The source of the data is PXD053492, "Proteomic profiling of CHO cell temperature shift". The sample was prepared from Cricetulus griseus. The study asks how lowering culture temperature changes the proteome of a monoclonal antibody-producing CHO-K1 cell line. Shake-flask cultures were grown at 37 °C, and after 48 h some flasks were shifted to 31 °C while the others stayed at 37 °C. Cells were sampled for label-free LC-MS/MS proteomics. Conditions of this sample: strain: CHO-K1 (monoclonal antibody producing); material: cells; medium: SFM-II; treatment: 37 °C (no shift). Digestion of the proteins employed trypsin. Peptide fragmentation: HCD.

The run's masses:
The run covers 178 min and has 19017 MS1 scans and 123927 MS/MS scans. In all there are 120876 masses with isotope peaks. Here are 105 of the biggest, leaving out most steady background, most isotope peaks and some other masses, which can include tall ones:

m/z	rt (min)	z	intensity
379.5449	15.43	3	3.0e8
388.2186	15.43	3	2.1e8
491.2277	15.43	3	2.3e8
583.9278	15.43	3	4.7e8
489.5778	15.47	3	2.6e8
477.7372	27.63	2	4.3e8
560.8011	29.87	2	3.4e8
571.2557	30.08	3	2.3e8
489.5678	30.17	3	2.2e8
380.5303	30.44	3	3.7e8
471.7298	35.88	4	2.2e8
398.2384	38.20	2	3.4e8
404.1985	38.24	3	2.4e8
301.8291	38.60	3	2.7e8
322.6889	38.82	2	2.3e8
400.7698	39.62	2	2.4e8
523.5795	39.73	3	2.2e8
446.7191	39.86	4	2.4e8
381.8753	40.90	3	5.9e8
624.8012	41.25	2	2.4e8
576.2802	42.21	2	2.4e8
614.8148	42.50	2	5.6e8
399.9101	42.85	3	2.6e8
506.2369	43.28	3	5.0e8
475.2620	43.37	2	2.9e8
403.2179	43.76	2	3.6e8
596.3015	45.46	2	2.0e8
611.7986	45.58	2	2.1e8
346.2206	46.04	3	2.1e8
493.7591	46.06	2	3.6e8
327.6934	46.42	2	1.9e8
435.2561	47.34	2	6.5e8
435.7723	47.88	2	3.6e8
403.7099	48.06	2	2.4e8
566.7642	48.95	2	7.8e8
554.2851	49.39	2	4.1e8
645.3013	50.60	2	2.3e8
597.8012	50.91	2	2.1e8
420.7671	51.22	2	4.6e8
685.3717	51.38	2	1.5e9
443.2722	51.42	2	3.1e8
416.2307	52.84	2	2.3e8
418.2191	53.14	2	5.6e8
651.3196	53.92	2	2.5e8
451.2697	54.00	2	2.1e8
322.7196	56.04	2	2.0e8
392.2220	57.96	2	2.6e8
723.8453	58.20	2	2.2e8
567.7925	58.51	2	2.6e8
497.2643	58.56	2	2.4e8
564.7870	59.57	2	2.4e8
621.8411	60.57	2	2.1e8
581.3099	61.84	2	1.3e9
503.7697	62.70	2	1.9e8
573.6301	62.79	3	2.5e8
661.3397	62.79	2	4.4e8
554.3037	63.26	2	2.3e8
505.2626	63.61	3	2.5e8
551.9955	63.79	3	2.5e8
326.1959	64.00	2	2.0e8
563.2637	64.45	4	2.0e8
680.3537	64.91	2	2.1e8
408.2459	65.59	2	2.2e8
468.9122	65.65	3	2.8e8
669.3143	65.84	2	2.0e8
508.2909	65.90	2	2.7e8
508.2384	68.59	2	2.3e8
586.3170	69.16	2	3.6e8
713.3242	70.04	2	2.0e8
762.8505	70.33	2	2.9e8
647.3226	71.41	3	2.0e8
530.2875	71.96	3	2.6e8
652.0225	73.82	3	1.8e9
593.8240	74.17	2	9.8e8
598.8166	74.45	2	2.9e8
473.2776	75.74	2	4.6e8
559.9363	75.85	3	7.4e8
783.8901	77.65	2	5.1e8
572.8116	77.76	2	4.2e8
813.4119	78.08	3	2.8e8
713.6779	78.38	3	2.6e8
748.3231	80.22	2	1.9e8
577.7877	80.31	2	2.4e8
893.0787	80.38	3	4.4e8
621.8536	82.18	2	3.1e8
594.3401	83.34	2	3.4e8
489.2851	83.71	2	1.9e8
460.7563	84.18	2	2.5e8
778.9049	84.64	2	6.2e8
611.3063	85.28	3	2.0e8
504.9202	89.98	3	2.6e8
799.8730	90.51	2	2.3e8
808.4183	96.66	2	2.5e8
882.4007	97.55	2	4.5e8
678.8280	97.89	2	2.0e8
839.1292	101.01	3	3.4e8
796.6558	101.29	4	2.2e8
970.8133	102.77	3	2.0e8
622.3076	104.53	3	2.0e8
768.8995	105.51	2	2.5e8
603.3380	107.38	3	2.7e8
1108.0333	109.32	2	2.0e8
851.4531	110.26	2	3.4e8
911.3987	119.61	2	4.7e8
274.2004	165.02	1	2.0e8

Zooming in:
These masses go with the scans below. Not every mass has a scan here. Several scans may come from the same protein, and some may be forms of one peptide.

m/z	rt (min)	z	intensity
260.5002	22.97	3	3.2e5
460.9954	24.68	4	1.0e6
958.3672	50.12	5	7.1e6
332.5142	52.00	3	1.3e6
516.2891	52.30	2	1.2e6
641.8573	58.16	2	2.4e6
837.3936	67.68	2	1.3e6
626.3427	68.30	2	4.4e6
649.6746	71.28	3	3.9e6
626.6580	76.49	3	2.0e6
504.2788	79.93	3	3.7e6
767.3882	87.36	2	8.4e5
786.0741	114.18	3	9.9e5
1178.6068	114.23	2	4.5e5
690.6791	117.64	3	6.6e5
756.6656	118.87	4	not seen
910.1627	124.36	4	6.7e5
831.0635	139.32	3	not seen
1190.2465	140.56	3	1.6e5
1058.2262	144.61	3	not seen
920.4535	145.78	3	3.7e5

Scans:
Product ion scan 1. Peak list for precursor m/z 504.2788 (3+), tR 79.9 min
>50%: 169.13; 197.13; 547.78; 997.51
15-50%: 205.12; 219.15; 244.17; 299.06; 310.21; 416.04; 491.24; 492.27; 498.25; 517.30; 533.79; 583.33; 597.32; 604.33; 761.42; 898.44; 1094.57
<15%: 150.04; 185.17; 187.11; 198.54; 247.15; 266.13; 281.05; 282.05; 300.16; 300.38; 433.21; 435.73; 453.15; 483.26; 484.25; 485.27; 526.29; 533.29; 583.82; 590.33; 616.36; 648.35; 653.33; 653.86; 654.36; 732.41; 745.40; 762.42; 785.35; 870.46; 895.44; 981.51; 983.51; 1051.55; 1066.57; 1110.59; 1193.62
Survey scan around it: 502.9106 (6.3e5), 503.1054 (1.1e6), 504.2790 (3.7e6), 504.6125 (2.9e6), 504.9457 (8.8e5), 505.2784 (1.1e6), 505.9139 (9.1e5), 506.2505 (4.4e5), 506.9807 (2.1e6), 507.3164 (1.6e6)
Explained peaks: 187.11 [y2-H2O] | 205.12 [y2] | 266.13 [b3] | 310.21 [int IVP] | 547.78 [b10²⁺] | 597.32 [b11²⁺] | 653.86 [b12²⁺] | 654.36 [b12²⁺+i] | 785.35 [b7] | 898.44 [b8] | 997.51 [b9] | 1066.57 [a10] | 1094.57 [b10] | 1193.62 [b11]
ID: AGHFDKEIVPVLVS - 0.99

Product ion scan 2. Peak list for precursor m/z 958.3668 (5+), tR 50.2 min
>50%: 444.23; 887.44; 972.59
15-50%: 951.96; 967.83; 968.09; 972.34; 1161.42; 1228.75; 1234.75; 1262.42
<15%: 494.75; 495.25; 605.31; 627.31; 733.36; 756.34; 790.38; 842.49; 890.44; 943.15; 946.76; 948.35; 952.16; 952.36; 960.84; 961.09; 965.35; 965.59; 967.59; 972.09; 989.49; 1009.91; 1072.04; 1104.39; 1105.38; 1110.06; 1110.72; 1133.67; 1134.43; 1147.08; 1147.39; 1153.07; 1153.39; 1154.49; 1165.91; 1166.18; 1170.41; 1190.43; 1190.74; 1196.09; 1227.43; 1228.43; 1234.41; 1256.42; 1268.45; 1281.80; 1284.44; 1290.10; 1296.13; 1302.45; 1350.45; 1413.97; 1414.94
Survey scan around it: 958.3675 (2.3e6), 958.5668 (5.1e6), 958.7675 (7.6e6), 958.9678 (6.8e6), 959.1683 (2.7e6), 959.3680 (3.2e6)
Explained peaks: nothing assigned
ID: none found

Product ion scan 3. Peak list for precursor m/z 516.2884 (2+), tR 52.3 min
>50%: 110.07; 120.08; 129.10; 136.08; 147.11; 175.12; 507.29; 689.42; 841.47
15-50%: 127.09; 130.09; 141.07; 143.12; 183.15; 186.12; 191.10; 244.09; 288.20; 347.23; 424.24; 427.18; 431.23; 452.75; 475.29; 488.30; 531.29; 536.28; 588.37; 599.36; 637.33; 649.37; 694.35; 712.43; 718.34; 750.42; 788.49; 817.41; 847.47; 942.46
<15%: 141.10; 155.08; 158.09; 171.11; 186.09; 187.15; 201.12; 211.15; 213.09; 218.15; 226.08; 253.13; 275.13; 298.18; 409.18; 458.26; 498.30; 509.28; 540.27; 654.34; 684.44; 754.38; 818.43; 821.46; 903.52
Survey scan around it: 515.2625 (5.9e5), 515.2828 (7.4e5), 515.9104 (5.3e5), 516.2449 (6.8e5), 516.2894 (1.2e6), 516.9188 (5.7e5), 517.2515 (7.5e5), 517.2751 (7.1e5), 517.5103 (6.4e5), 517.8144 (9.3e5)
Explained peaks: 129.10 [y1-H2O] | 130.09 [y1-NH3] | 147.11 [y1] | 226.08 [b2-H2O] | 244.09 [b2] | 347.23 [y3] | 427.18 [b4-NH3] | 458.26 [y4-NH3] | 475.29 [y4] | 507.29 [precursor-H2O²⁺] | 540.27 [b5-NH3] | 588.37 [y5] | 689.42 [y6] | 754.38 [b7-H2O] | 788.49 [y7] | 903.52 [y8]
ID: QDVTIQSLK - 0.99

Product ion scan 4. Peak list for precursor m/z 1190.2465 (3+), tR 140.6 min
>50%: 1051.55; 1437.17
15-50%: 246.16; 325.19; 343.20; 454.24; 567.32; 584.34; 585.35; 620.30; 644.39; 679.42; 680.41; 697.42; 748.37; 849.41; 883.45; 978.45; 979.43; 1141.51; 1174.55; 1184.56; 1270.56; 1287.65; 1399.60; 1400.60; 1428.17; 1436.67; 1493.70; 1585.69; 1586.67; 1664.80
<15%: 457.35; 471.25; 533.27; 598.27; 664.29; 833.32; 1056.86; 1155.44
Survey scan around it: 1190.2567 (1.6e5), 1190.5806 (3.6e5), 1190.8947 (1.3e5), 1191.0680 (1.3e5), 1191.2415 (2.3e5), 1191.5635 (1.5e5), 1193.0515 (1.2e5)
Explained peaks: 246.16 [y2] | 325.19 [b3-H2O] | 343.20 [b3] | 454.24 [b4-NH3] | 471.25 [b4] | 533.27 [y5] | 567.32 [b5-NH3] | 584.34 [b5] | 620.30 [y6] | 679.42 [b6-H2O] | 680.41 [b6-NH3] | 697.42 [b6] | 748.37 [y7] | 849.41 [y8] | 978.45 [y9] | 1141.51 [y10] | 1184.56 [precursor-NH3³⁺] | 1270.56 [y11] | 1287.65 [b21-NH3²⁺] | 1399.60 [y12] | 1400.60 [y12+i] | 1428.17 [y24-NH3²⁺] | 1436.67 [y24²⁺] | 1437.17 [y24²⁺+i] | 1585.69 [y13]
ID: QITQLLPEDLGKELYELWEEYETQSSAEAR - 0.90

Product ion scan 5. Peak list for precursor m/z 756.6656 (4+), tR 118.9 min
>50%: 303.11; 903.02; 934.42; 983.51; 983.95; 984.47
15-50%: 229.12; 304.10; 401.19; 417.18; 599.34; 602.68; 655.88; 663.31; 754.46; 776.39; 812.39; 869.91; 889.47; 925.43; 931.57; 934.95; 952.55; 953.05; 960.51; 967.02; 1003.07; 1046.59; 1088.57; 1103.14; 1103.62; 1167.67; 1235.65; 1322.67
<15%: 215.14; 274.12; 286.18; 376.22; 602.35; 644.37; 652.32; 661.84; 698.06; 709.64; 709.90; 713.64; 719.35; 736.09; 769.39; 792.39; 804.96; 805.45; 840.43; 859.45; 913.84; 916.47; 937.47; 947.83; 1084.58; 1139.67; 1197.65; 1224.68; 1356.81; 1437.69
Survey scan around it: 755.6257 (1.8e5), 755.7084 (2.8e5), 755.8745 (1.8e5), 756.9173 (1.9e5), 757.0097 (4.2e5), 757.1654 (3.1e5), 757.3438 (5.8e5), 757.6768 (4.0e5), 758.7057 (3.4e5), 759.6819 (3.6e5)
Explained peaks: 286.18 [b3] | 602.35 [y16³⁺] | 602.68 [y16³⁺+i] | 644.37 [y5] | 698.06 [y19³⁺] | 713.64 [y27⁴⁺] | 754.46 [y6-H2O] | 804.96 [y14²⁺] | 903.02 [y16²⁺] | 952.55 [y17²⁺] | 953.05 [y17²⁺+i] | 1003.07 [y18²⁺] | 1046.59 [y19²⁺] | 1103.14 [y20²⁺] | 1356.81 [y12]
ID: TAIGSFNGALSTVPVHDLGTTVIKEVLQR - 0.90
Likely also present: NGMVEDWDSFQAILDHTYK (3+, m/z 757.01): 303.11 [b3] | 663.31 [y5] | 776.39 [y6] | 889.47 [y7] | 960.51 [y8] | 1088.57 [y9] | 1322.67 [y11]

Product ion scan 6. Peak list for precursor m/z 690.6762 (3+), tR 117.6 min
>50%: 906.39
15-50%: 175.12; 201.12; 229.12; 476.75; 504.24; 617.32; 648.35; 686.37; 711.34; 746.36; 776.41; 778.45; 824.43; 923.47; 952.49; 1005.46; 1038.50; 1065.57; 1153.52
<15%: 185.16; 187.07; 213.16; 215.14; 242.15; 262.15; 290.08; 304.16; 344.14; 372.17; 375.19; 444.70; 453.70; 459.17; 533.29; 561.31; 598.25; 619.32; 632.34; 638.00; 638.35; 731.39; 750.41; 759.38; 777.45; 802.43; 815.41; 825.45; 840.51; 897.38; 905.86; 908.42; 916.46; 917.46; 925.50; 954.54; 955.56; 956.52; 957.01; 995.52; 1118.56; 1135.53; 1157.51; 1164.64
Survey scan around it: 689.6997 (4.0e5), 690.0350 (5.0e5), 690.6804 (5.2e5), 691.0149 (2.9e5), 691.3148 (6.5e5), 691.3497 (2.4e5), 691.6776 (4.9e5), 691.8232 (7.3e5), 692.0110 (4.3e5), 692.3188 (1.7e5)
Explained peaks: 175.12 [y1] | 185.16 [int LV-CO] | 213.16 [int LV] | 242.15 [int LQ] | 290.08 [int C(+57.02)E] | 304.16 [y2] | 372.17 [b3] | 375.19 [y3] | 444.70 [y7-H2O²⁺] | 453.70 [y7²⁺] | 476.75 [b8²⁺] | 504.24 [y4] | 533.29 [b9²⁺] | 598.25 [b5] | 617.32 [y5] | 711.34 [b6] | 746.36 [y6] | 824.43 [b7] | 906.39 [y7] | 952.49 [b8] | 1005.46 [y8] | 1065.57 [b9] | 1118.56 [y9] | 1164.64 [b10]
ID: FSHPEILQLVC(+57.02)ELEAER - 0.90
Likely also present: DLDDFQSWLSR (2+, m/z 691.32): 229.12 [b2] | 262.15 [y2] | 459.17 [b4] | 561.31 [y4] | 648.35 [y5] | 923.47 [y7] | 1038.50 [y8] | 1153.52 [y9]

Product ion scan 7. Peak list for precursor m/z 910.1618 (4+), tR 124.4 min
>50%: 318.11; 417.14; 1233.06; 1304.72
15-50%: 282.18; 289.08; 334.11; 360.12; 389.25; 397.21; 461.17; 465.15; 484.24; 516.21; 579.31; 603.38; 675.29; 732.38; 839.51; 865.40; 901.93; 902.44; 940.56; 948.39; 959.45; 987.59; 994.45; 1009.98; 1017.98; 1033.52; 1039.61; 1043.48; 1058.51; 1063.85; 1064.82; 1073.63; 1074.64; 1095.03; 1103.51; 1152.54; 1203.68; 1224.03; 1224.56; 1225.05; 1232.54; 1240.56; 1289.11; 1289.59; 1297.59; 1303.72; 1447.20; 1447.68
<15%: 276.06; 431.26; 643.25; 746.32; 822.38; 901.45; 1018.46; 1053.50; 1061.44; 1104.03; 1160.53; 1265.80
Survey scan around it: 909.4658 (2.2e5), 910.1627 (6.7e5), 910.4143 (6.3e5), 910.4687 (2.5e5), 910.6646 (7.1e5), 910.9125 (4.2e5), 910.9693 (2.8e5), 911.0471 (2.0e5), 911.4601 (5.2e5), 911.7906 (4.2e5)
Explained peaks: 282.18 [int PLA] | 318.11 [int GEM] | 334.11 [b3] | 397.21 [int PLAD] | 431.26 [y4] | 465.15 [b4] | 484.24 [int PLADS] | 675.29 [b6] | 732.38 [y7] | 746.32 [b7] | 901.93 [y16²⁺] | 948.39 [b9] | 959.45 [y17²⁺] | 1009.98 [y18²⁺] | 1033.52 [y10] | 1058.51 [y29³⁺] | 1061.44 [b10] | 1095.03 [y20²⁺] | 1152.54 [y21²⁺] | 1224.03 [y22-NH3²⁺] | 1232.54 [y22²⁺] | 1289.11 [y23²⁺] | 1447.68 [y13]
ID: M(+15.99)GEMPLADSILC(+57.02)DGLTDAFHNYHMGITAENVAK - 0.70; or MGEM(+15.99)PLADSILC(+57.02)DGLTDAFHNYHMGITAENVAK - 0.30
Positional isomers that this scan does not fully resolve.

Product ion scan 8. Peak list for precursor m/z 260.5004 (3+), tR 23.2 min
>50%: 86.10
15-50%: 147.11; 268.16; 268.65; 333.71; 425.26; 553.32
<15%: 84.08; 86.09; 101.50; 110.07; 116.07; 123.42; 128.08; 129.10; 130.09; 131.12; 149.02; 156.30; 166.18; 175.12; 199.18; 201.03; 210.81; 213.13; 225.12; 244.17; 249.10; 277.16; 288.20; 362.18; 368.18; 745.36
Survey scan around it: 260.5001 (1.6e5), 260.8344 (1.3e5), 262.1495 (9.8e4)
Explained peaks: 86.10 [imm. L/I] | 110.07 [imm. H] | 175.12 [y1] | 199.18 [a2] | 213.13 [y3²⁺] | 268.65 [y5-NH3²⁺] | 277.16 [y5²⁺] | 288.20 [y2] | 333.71 [y6²⁺] | 425.26 [y3] | 553.32 [y5]
ID: LLAGHLR - 0.98

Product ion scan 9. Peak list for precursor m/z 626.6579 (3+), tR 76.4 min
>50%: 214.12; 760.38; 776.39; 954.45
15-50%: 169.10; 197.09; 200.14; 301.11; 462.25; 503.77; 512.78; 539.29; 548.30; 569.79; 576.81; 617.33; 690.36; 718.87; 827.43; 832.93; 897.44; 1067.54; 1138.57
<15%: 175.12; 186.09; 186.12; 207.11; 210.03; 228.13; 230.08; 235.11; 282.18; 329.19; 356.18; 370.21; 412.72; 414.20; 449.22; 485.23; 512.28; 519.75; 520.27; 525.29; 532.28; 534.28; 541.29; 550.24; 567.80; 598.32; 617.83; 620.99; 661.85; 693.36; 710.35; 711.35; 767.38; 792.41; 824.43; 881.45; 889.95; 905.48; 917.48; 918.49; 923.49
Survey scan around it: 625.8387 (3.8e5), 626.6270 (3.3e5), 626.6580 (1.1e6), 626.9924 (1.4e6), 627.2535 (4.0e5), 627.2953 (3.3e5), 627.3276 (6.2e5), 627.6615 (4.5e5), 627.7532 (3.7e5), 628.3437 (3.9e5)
Explained peaks: 175.12 [y1] | 186.09 [int GGA] | 186.12 [a2] | 197.09 [b2-NH3] | 200.14 [int NI-CO] | 214.12 [b2] | 228.13 [int NI] | 230.08 [int DGG] | 301.11 [int DGGA] | 449.22 [y9²⁺] | 534.28 [y11²⁺] | 550.24 [y6] | 569.79 [y12²⁺] | 617.33 [y13-H2O²⁺] | 617.83 [y13-NH3²⁺] | 620.99 [precursor-NH3³⁺] | 661.85 [y14²⁺] | 690.36 [y15²⁺] | 710.35 [y16-NH3²⁺] | 718.87 [y16²⁺] | 760.38 [y8] | 767.38 [y17-H2O²⁺] | 776.39 [y17²⁺] | 792.41 [b18-NH3²⁺] | 824.43 [y18-NH3²⁺] | 832.93 [y18²⁺] | 881.45 [y19-NH3²⁺] | 889.95 [y19²⁺] | 897.44 [y9] | 954.45 [y10] | 1067.54 [y11] | 1138.57 [y12]
ID: VNIDGGAIALGHPLGASGCR - 0.99

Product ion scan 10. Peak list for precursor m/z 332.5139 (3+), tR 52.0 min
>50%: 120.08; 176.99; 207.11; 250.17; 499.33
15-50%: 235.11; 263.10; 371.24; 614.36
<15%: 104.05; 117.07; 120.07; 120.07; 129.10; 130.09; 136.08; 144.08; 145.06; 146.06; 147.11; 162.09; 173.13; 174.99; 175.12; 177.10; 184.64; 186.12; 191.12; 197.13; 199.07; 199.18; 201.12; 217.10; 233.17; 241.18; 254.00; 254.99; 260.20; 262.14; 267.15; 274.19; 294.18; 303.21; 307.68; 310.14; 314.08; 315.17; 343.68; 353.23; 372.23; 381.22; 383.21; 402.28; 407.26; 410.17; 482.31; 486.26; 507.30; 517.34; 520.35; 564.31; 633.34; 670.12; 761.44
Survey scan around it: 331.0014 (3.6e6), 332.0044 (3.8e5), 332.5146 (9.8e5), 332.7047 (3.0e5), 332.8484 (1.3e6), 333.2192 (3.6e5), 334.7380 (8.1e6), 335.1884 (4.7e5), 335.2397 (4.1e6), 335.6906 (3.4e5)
Explained peaks: 120.08 [imm. F] | 129.10 [y1-H2O] | 130.09 [y1-NH3] | 147.11 [y1] | 197.13 [int PV] | 207.11 [a2] | 217.10 [b2-H2O] | 235.11 [b2] | 250.17 [y4²⁺] | 263.10 [int FD] | 303.21 [y2] | 307.68 [y5²⁺] | 353.23 [int PVR] | 381.22 [y6²⁺] | 402.28 [y3] | 410.17 [int FFD] | 482.31 [y4-NH3] | 499.33 [y4] | 614.36 [y5] | 761.44 [y6]
ID: SFFDPVRK - 0.99

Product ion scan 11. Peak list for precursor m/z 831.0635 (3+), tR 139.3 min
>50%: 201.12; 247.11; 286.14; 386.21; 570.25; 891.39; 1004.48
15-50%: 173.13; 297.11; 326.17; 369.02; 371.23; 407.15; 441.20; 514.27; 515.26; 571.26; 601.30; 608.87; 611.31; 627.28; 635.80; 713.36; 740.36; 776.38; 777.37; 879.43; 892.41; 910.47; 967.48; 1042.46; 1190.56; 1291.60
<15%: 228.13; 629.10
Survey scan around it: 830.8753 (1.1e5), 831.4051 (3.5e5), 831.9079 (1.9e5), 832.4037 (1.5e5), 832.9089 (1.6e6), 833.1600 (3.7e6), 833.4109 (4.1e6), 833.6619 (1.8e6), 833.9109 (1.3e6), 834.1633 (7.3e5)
Explained peaks: 173.13 [a2] | 201.12 [b2] | 386.21 [y3] | 514.27 [int PATML] | 515.26 [y4] | 601.30 [b6] | 776.38 [y6] | 891.39 [y7] | 1004.48 [y8] | 1190.56 [y9] | 1291.60 [y10]
ID: ISPATMLEDEITWLDNFEPNR - 0.90

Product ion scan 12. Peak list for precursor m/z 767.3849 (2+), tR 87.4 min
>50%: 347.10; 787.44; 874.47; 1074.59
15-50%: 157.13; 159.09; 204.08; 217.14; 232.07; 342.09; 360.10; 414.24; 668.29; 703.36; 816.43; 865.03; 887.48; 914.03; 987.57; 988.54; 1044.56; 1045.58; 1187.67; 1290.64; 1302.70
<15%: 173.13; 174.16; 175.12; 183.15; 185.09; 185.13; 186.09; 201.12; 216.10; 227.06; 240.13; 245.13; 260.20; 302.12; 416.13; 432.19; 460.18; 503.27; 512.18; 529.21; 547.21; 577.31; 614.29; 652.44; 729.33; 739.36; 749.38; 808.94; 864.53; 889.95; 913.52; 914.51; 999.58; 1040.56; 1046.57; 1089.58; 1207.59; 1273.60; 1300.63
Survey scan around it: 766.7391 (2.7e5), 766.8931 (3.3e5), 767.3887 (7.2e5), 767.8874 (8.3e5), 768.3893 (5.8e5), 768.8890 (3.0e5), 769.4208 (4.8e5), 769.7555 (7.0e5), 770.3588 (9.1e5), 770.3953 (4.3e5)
Explained peaks: 173.13 [int LS-CO] | 175.12 [y1] | 185.09 [int SP] | 201.12 [int LS] | 204.08 [a2] | 232.07 [b2] | 240.13 [int PAA] | 347.10 [b3] | 414.24 [y4] | 432.19 [a4] | 460.18 [b4] | 529.21 [b5-H2O] | 547.21 [b5] | 577.31 [y5] | 787.44 [y7] | 874.47 [y8] | 987.57 [y9] | 1074.59 [y10] | 1187.67 [y11] | 1302.70 [y12]
ID: C(+57.02)ADLSLSPIYPAAR - 0.99
Likely also present: MLSNTTAIAEAWAR (2+, m/z 767.89): 245.13 [b2] | 503.27 [y4] | 816.43 [y7] | 887.48 [y8] | 1290.64 [y12]

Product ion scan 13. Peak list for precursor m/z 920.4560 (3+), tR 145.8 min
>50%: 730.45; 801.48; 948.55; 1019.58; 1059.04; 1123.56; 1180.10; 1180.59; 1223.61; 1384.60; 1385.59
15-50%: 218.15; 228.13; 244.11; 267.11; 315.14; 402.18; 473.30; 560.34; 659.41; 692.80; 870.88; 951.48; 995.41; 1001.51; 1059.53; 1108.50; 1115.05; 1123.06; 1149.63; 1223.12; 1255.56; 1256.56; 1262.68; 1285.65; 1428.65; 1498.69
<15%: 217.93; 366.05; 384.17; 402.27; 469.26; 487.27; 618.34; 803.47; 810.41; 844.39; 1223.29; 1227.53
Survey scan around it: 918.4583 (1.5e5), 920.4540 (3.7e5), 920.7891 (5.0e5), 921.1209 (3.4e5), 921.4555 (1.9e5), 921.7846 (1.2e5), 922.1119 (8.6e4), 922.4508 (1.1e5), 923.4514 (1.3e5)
Explained peaks: 218.15 [y2] | 228.13 [int IN] | 244.11 [int GW] | 315.14 [b3] | 384.17 [b4-H2O] | 402.18 [b4] | 402.27 [y4] | 473.30 [y5] | 560.34 [y6] | 659.41 [y7] | 730.45 [y8] | 801.48 [y9] | 948.55 [y10] | 951.48 [y18²⁺] | 995.41 [b9] | 1019.58 [y11] | 1108.50 [b10] | 1123.06 [y21²⁺] | 1123.56 [y21²⁺+i] | 1223.12 [y23²⁺] | 1255.56 [b11] | 1262.68 [y13] | 1384.60 [b12]
ID: AGWSLEDVDLFEINEAFAAVSAAIAK + a sodium ion in place of a proton (+21.982 Da) (site open) - 0.90

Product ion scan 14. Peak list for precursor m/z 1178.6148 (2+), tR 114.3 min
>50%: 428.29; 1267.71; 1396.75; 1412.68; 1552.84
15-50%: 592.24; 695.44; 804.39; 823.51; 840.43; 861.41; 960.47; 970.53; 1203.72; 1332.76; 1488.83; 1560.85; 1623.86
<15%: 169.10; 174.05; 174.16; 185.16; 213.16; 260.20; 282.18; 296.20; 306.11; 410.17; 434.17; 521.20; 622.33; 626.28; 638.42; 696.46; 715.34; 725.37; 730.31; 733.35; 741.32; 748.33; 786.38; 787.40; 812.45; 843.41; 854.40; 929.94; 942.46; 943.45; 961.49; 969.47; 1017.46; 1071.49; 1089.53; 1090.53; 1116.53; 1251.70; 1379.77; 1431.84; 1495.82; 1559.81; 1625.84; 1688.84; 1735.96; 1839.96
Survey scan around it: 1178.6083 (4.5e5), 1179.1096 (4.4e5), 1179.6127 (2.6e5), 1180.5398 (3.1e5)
Explained peaks: 169.10 [int PA] | 185.16 [a2] | 213.16 [b2] | 260.20 [y2] | 282.18 [b3-H2O] | 306.11 [int SW(+31.99)] | 428.29 [y4] | 434.17 [int W(+31.99)SQ] | 521.20 [int SW(+31.99)SQ] | 638.42 [y6] | 695.44 [y7] | 715.34 [b6-H2O] | 733.35 [b6] | 786.38 [b7-H2O] | 804.39 [b7] | 812.45 [y17²⁺] | 823.51 [y9] | 843.41 [b8-H2O] | 861.41 [b8] | 942.46 [b9-H2O] | 943.45 [b9-NH3] | 960.47 [b9] | 970.53 [y10] | 1071.49 [b10-H2O] | 1089.53 [b10] | 1090.53 [b10+i] | 1203.72 [y13-CH4SO] | 1267.71 [y13] | 1396.75 [y14] | 1488.83 [y16-CH4SO] | 1495.82 [y15] | 1552.84 [y16] | 1623.86 [y17]
ID: IVSW(+31.99)SQAGVEPSIM(+15.99)GAGPIPAIK - 0.85

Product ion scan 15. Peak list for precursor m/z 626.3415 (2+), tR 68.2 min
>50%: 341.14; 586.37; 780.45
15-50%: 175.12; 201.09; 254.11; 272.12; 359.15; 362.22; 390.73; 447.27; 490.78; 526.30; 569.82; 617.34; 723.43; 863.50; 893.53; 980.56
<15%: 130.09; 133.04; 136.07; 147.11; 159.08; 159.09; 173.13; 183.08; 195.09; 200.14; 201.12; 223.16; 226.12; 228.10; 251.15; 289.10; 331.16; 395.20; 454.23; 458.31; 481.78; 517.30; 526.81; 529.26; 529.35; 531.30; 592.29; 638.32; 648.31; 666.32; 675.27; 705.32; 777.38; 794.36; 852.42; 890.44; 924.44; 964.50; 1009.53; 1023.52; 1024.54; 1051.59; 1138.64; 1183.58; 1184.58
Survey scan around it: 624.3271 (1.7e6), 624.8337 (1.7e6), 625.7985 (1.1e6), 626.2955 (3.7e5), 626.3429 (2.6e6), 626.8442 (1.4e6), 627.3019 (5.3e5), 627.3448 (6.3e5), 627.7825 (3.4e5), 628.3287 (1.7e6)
Explained peaks: 159.08 [int SA] | 173.13 [int SL-CO] | 175.12 [y1] | 183.08 [b2-H2O] | 195.09 [int GH] | 201.09 [b2] | 201.12 [int SL] | 254.11 [b3-H2O] | 272.12 [b3] | 331.16 [a4] | 341.14 [b4-H2O] | 359.15 [b4] | 362.22 [y7²⁺] | 390.73 [y8²⁺] | 395.20 [int SLGH] | 447.27 [y9²⁺] | 454.23 [b5-H2O] | 458.31 [y4] | 481.78 [y10-H2O²⁺] | 490.78 [y10²⁺] | 517.30 [y11-H2O²⁺] | 526.30 [y11²⁺] | 529.26 [b6] | 529.35 [y5] | 569.82 [y12²⁺] | 586.37 [y6] | 617.34 [precursor-H2O²⁺] | 638.32 [a7] | 648.31 [b7-H2O] | 666.32 [b7] | 705.32 [b8-H2O] | 723.43 [y7] | 780.45 [y8] | 893.53 [y9] | 980.56 [y10] | 1051.59 [y11] | 1138.64 [y12]
ID: (+42.01)-ASASLGHGAGLLR - 0.99

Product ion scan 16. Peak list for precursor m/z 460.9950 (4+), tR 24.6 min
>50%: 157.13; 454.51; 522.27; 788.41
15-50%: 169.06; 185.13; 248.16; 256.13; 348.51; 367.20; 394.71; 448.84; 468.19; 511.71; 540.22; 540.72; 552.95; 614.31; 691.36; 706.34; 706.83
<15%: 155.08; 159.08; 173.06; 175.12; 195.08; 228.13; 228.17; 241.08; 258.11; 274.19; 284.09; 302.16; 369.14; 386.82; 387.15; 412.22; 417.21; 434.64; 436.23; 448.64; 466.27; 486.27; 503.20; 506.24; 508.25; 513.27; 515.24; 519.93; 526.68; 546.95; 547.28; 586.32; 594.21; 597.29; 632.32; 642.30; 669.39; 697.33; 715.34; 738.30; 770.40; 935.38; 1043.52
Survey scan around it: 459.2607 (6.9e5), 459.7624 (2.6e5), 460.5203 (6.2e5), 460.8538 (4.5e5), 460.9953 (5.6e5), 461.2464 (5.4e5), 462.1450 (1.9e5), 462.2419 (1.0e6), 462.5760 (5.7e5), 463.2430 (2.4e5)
Explained peaks: 155.08 [int PG] | 157.13 [a2] | 159.08 [int GT] | 185.13 [b2] | 228.17 [int VK] | 248.16 [y2] | 256.13 [int PGT] | 258.11 [int QE] | 348.51 [y10³⁺] | 387.15 [int QEE] | 394.71 [y7²⁺] | 412.22 [int PGKE] | 436.23 [y8-H2O²⁺] | 506.24 [y4] | 513.27 [y10-H2O²⁺] | 515.24 [int KQEE] | 519.93 [y14³⁺] | 522.27 [y10²⁺] | 552.95 [y15³⁺] | 642.30 [y12-H2O²⁺] | 669.39 [b6] | 691.36 [y6] | 706.34 [y13-H2O²⁺] | 706.83 [y13-NH3²⁺] | 715.34 [y13²⁺] | 770.40 [y7-H2O] | 788.41 [y7] | 1043.52 [y10]
ID: AIVKQEEPGTPGKEETK - 0.99

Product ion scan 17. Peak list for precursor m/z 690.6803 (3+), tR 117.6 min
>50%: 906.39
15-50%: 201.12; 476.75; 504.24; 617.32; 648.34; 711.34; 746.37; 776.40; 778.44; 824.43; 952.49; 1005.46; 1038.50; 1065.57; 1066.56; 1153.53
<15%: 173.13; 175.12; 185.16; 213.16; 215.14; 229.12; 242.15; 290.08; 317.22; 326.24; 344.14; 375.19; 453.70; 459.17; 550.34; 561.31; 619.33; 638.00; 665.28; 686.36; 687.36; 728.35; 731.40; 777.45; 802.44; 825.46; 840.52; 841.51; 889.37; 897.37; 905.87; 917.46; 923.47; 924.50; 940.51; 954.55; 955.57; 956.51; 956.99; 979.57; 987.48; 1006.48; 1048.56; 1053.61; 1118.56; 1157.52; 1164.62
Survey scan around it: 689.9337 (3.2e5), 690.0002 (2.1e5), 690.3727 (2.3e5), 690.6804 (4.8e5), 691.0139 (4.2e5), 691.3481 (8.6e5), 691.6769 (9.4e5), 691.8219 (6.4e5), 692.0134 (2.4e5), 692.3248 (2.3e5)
The same precursor as scan 6 and at about the same time. The peaks in common include scan 6's y3, y4, y5, y6, y7, y7²⁺, y8 and y9.
Explained peaks: 175.12 [y1] | 185.16 [int LV-CO] | 213.16 [int LV] | 242.15 [int LQ] | 290.08 [int C(+57.02)E] | 375.19 [y3] | 453.70 [y7²⁺] | 476.75 [b8²⁺] | 504.24 [y4] | 617.32 [y5] | 711.34 [b6] | 728.35 [y6-H2O] | 746.37 [y6] | 824.43 [b7] | 889.37 [y7-NH3] | 906.39 [y7] | 924.50 [a8] | 952.49 [b8] | 1005.46 [y8] | 1048.56 [b9-NH3] | 1065.57 [b9] | 1118.56 [y9]
ID: FSHPEILQLVC(+57.02)ELEAER - 0.99
Likely also present: DLDDFQSWLSR (2+, m/z 691.32): 229.12 [b2] | 344.14 [b3] | 459.17 [b4] | 561.31 [y4] | 648.34 [y5] | 776.40 [y6] | 923.47 [y7] | 1038.50 [y8] | 1153.53 [y9]

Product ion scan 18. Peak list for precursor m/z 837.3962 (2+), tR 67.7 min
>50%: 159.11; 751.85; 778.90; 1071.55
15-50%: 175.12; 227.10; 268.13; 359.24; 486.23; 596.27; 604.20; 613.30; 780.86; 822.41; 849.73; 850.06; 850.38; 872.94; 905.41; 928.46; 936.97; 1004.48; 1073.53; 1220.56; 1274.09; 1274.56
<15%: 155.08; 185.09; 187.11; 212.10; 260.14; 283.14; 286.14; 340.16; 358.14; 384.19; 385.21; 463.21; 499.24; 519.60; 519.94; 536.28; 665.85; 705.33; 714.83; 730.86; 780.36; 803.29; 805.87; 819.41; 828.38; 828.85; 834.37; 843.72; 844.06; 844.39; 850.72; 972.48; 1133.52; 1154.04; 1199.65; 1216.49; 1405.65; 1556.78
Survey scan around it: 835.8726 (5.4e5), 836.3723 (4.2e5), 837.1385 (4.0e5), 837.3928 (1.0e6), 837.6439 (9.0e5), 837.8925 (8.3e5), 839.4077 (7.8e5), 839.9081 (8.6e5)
Explained peaks: 175.12 [y1] | 212.10 [int GPG] | 283.14 [int PGQ] | 340.16 [int GPGQ] | 463.21 [y3] | 705.33 [y5] | 751.85 [y13²⁺] | 780.36 [y14²⁺] | 780.86 [y14²⁺+i] | 828.38 [precursor-NH3²⁺] | 834.37 [y6] | 905.41 [y7] | 1004.48 [y8] | 1133.52 [y9] | 1220.56 [y10] | 1405.65 [y12]
ID: LGPGQSEVAEELC(+57.02)QR with an M+1 precursor - 0.99

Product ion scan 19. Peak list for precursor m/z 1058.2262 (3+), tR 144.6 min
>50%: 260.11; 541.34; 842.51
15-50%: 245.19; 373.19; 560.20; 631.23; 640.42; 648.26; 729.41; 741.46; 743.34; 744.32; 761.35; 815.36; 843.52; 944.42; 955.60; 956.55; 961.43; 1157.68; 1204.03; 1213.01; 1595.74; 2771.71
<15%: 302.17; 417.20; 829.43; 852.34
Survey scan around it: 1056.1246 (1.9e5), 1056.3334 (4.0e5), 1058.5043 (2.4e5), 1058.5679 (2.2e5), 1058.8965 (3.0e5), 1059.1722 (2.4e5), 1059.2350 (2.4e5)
Explained peaks: 302.17 [b3] | 541.34 [y5] | 640.42 [y6] | 729.41 [b7] | 741.46 [y7] | 842.51 [y8] | 955.60 [y9] | 956.55 [b10] | 1157.68 [y11]
ID: STLLSNLAGVYSEVAAYEFTTLTTVPGVIR - 0.90

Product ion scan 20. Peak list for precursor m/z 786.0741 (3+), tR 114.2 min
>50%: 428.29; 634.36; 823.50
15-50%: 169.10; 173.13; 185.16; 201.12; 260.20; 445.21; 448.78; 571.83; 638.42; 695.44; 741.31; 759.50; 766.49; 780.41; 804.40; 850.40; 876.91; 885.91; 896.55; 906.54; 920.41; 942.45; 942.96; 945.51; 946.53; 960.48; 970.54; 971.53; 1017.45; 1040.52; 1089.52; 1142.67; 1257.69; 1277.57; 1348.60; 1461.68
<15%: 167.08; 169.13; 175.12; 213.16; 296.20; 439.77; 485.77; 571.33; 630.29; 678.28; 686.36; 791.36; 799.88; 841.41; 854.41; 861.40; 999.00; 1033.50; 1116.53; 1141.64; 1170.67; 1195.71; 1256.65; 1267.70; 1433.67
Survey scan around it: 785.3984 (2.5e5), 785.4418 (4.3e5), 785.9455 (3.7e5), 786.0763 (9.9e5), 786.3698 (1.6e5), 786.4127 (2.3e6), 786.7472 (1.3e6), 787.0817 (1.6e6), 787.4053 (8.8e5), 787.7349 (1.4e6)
The same neutral mass as scan 14, in a different charge state and at about the same time. The peaks in common include scan 14's b10, y2, y4, y6, y7, y9, y10 and y13.
Explained peaks: 185.16 [a2] | 213.16 [b2] | 260.20 [y2] | 428.29 [y4] | 445.21 [int PSIM(+15.99)] | 485.77 [y10²⁺] | 634.36 [y13²⁺] | 638.42 [y6] | 695.44 [y7] | 766.49 [y8] | 780.41 [precursor-NH3³⁺] | 804.40 [b7] | 823.50 [y9] | 861.40 [b8] | 906.54 [y10-CH4SO] | 960.48 [b9] | 970.54 [y10] | 1089.52 [b10] | 1170.67 [y12] | 1267.70 [y13]
ID: IVSW(+31.99)SQAGVEPSIM(+15.99)GAGPIPAIK - 0.80

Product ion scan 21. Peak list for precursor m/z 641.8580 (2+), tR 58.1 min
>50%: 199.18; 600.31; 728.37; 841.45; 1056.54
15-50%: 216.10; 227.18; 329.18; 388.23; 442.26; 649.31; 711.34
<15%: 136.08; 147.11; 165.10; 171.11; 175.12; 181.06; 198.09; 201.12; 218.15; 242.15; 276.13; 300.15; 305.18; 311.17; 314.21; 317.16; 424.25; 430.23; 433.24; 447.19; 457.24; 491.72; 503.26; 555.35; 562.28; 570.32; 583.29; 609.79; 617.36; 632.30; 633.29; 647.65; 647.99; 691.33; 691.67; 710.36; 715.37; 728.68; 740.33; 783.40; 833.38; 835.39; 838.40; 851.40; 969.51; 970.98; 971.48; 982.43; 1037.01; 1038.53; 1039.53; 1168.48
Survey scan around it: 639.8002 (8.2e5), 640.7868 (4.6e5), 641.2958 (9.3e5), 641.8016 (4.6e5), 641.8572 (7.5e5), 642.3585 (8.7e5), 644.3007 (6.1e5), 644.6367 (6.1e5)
Explained peaks: 175.12 [y1] | 198.09 [int SQ-H2O] | 199.18 [a2] | 201.12 [int IS] | 216.10 [int SQ] | 227.18 [b2] | 242.15 [int QI] | 311.17 [int ISQ-H2O] | 314.21 [b3] | 329.18 [int ISQ] | 388.23 [y3] | 424.25 [b4-H2O] | 442.26 [b4] | 503.26 [y4] | 555.35 [b5] | 583.29 [y5-NH3] | 600.31 [y5] | 710.36 [y6-H2O] | 711.34 [y6-NH3] | 728.37 [y6] | 841.45 [y7] | 969.51 [y8] | 1038.53 [y9-H2O] | 1056.54 [y9]
ID: LISQIQPDVNR - 0.99

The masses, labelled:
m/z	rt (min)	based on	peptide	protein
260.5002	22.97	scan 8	LLAGHLR	Usp24
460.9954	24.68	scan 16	AIVKQEEPGTPGKEETK	Lig1
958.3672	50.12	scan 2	unknown	-
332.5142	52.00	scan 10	SFFDPVRK	Hells
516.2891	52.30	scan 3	QDVTIQSLK	Phosphodiesterase 4D interacting protein (myomegalin) (A0A8C2MZ62)
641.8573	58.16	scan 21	LISQIQPDVNR	Hells
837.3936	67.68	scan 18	LGPGQSEVAEELC(+57.02)QR with an M+1 precursor	Phosphodiesterase 4D interacting protein (myomegalin) (A0A8C2MZ62)
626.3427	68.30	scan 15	(+42.01)-ASASLGHGAGLLR	Hddc2
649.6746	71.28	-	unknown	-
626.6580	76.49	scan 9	VNIDGGAIALGHPLGASGCR	Acetyl-CoA acetyltransferase, cytosolic (G3HGP4)
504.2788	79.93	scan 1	AGHFDKEIVPVLVS	Acetyl-CoA acetyltransferase, cytosolic (G3HGP4)
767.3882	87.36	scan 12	C(+57.02)ADLSLSPIYPAAR	Lig1
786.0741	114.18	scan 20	IVSW(+31.99)SQAGVEPSIM(+15.99)GAGPIPAIK (uncertain)	Acetyl-CoA acetyltransferase, cytosolic (G3HGP4), if the peptide is right
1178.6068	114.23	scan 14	IVSW(+31.99)SQAGVEPSIM(+15.99)GAGPIPAIK	Acetyl-CoA acetyltransferase, cytosolic (G3HGP4)
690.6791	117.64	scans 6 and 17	FSHPEILQLVC(+57.02)ELEAER	Hddc2
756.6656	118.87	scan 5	TAIGSFNGALSTVPVHDLGTTVIKEVLQR	Acetyl-CoA acetyltransferase, cytosolic (G3HGP4)
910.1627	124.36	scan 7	M(+15.99)GEMPLADSILC(+57.02)DGLTDAFHNYHMGITAENVAK (site uncertain)	Acetyl-CoA acetyltransferase, cytosolic (G3HGP4)
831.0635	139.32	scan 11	ISPATMLEDEITWLDNFEPNR	Usp24
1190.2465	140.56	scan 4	QITQLLPEDLGKELYELWEEYETQSSAEAR	Hddc2
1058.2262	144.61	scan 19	STLLSNLAGVYSEVAAYEFTTLTTVPGVIR	Drg1
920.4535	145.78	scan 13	AGWSLEDVDLFEINEAFAAVSAAIAK, carrying a sodium ion in place of a proton (+21.982 Da) at an undetermined site	Acetyl-CoA acetyltransferase, cytosolic (G3HGP4)

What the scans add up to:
- Scans 1, 5, 7, 9, 13 and 14: 6 peptides of Acetyl-CoA acetyltransferase, cytosolic (LOC100760000, G3HGP4). These scans cover residues 16-44, 137-169, 195-208, 280-302, 308-333 and 342-361 of its 397 residues. Scan 20 may belong here too.
- Scans 3 and 18: 2 peptides of Phosphodiesterase 4D interacting protein (myomegalin) (LOC100772072, A0A8C2MZ62). These scans cover residues 409-417 and 735-749 of its 2482 residues.
- Scans 4, 6, 15 and 17: 3 peptides of 5'-deoxynucleotidase HDDC2 (Hddc2, A0A8C2MQI1). These scans cover residues 2-14, 103-132 and 170-186 of its 199 residues.
- Scans 8 and 11: 2 peptides of Ubiquitin carboxyl-terminal hydrolase 24 (Usp24, A0A9J7GRV1). These scans cover residues 1540-1560 and 1573-1579 of its 2628 residues.
- Scans 10 and 21: 2 peptides of Proliferation-associated SNF2-like protein (Hells, A0A8C2MHP0). These scans cover residues 206-213 and 540-550 of its 847 residues.
- Scans 12 and 16: 2 peptides of DNA ligase (Lig1, A0A8C2LMD6). These scans cover residues 254-270 and 858-871 of its 931 residues.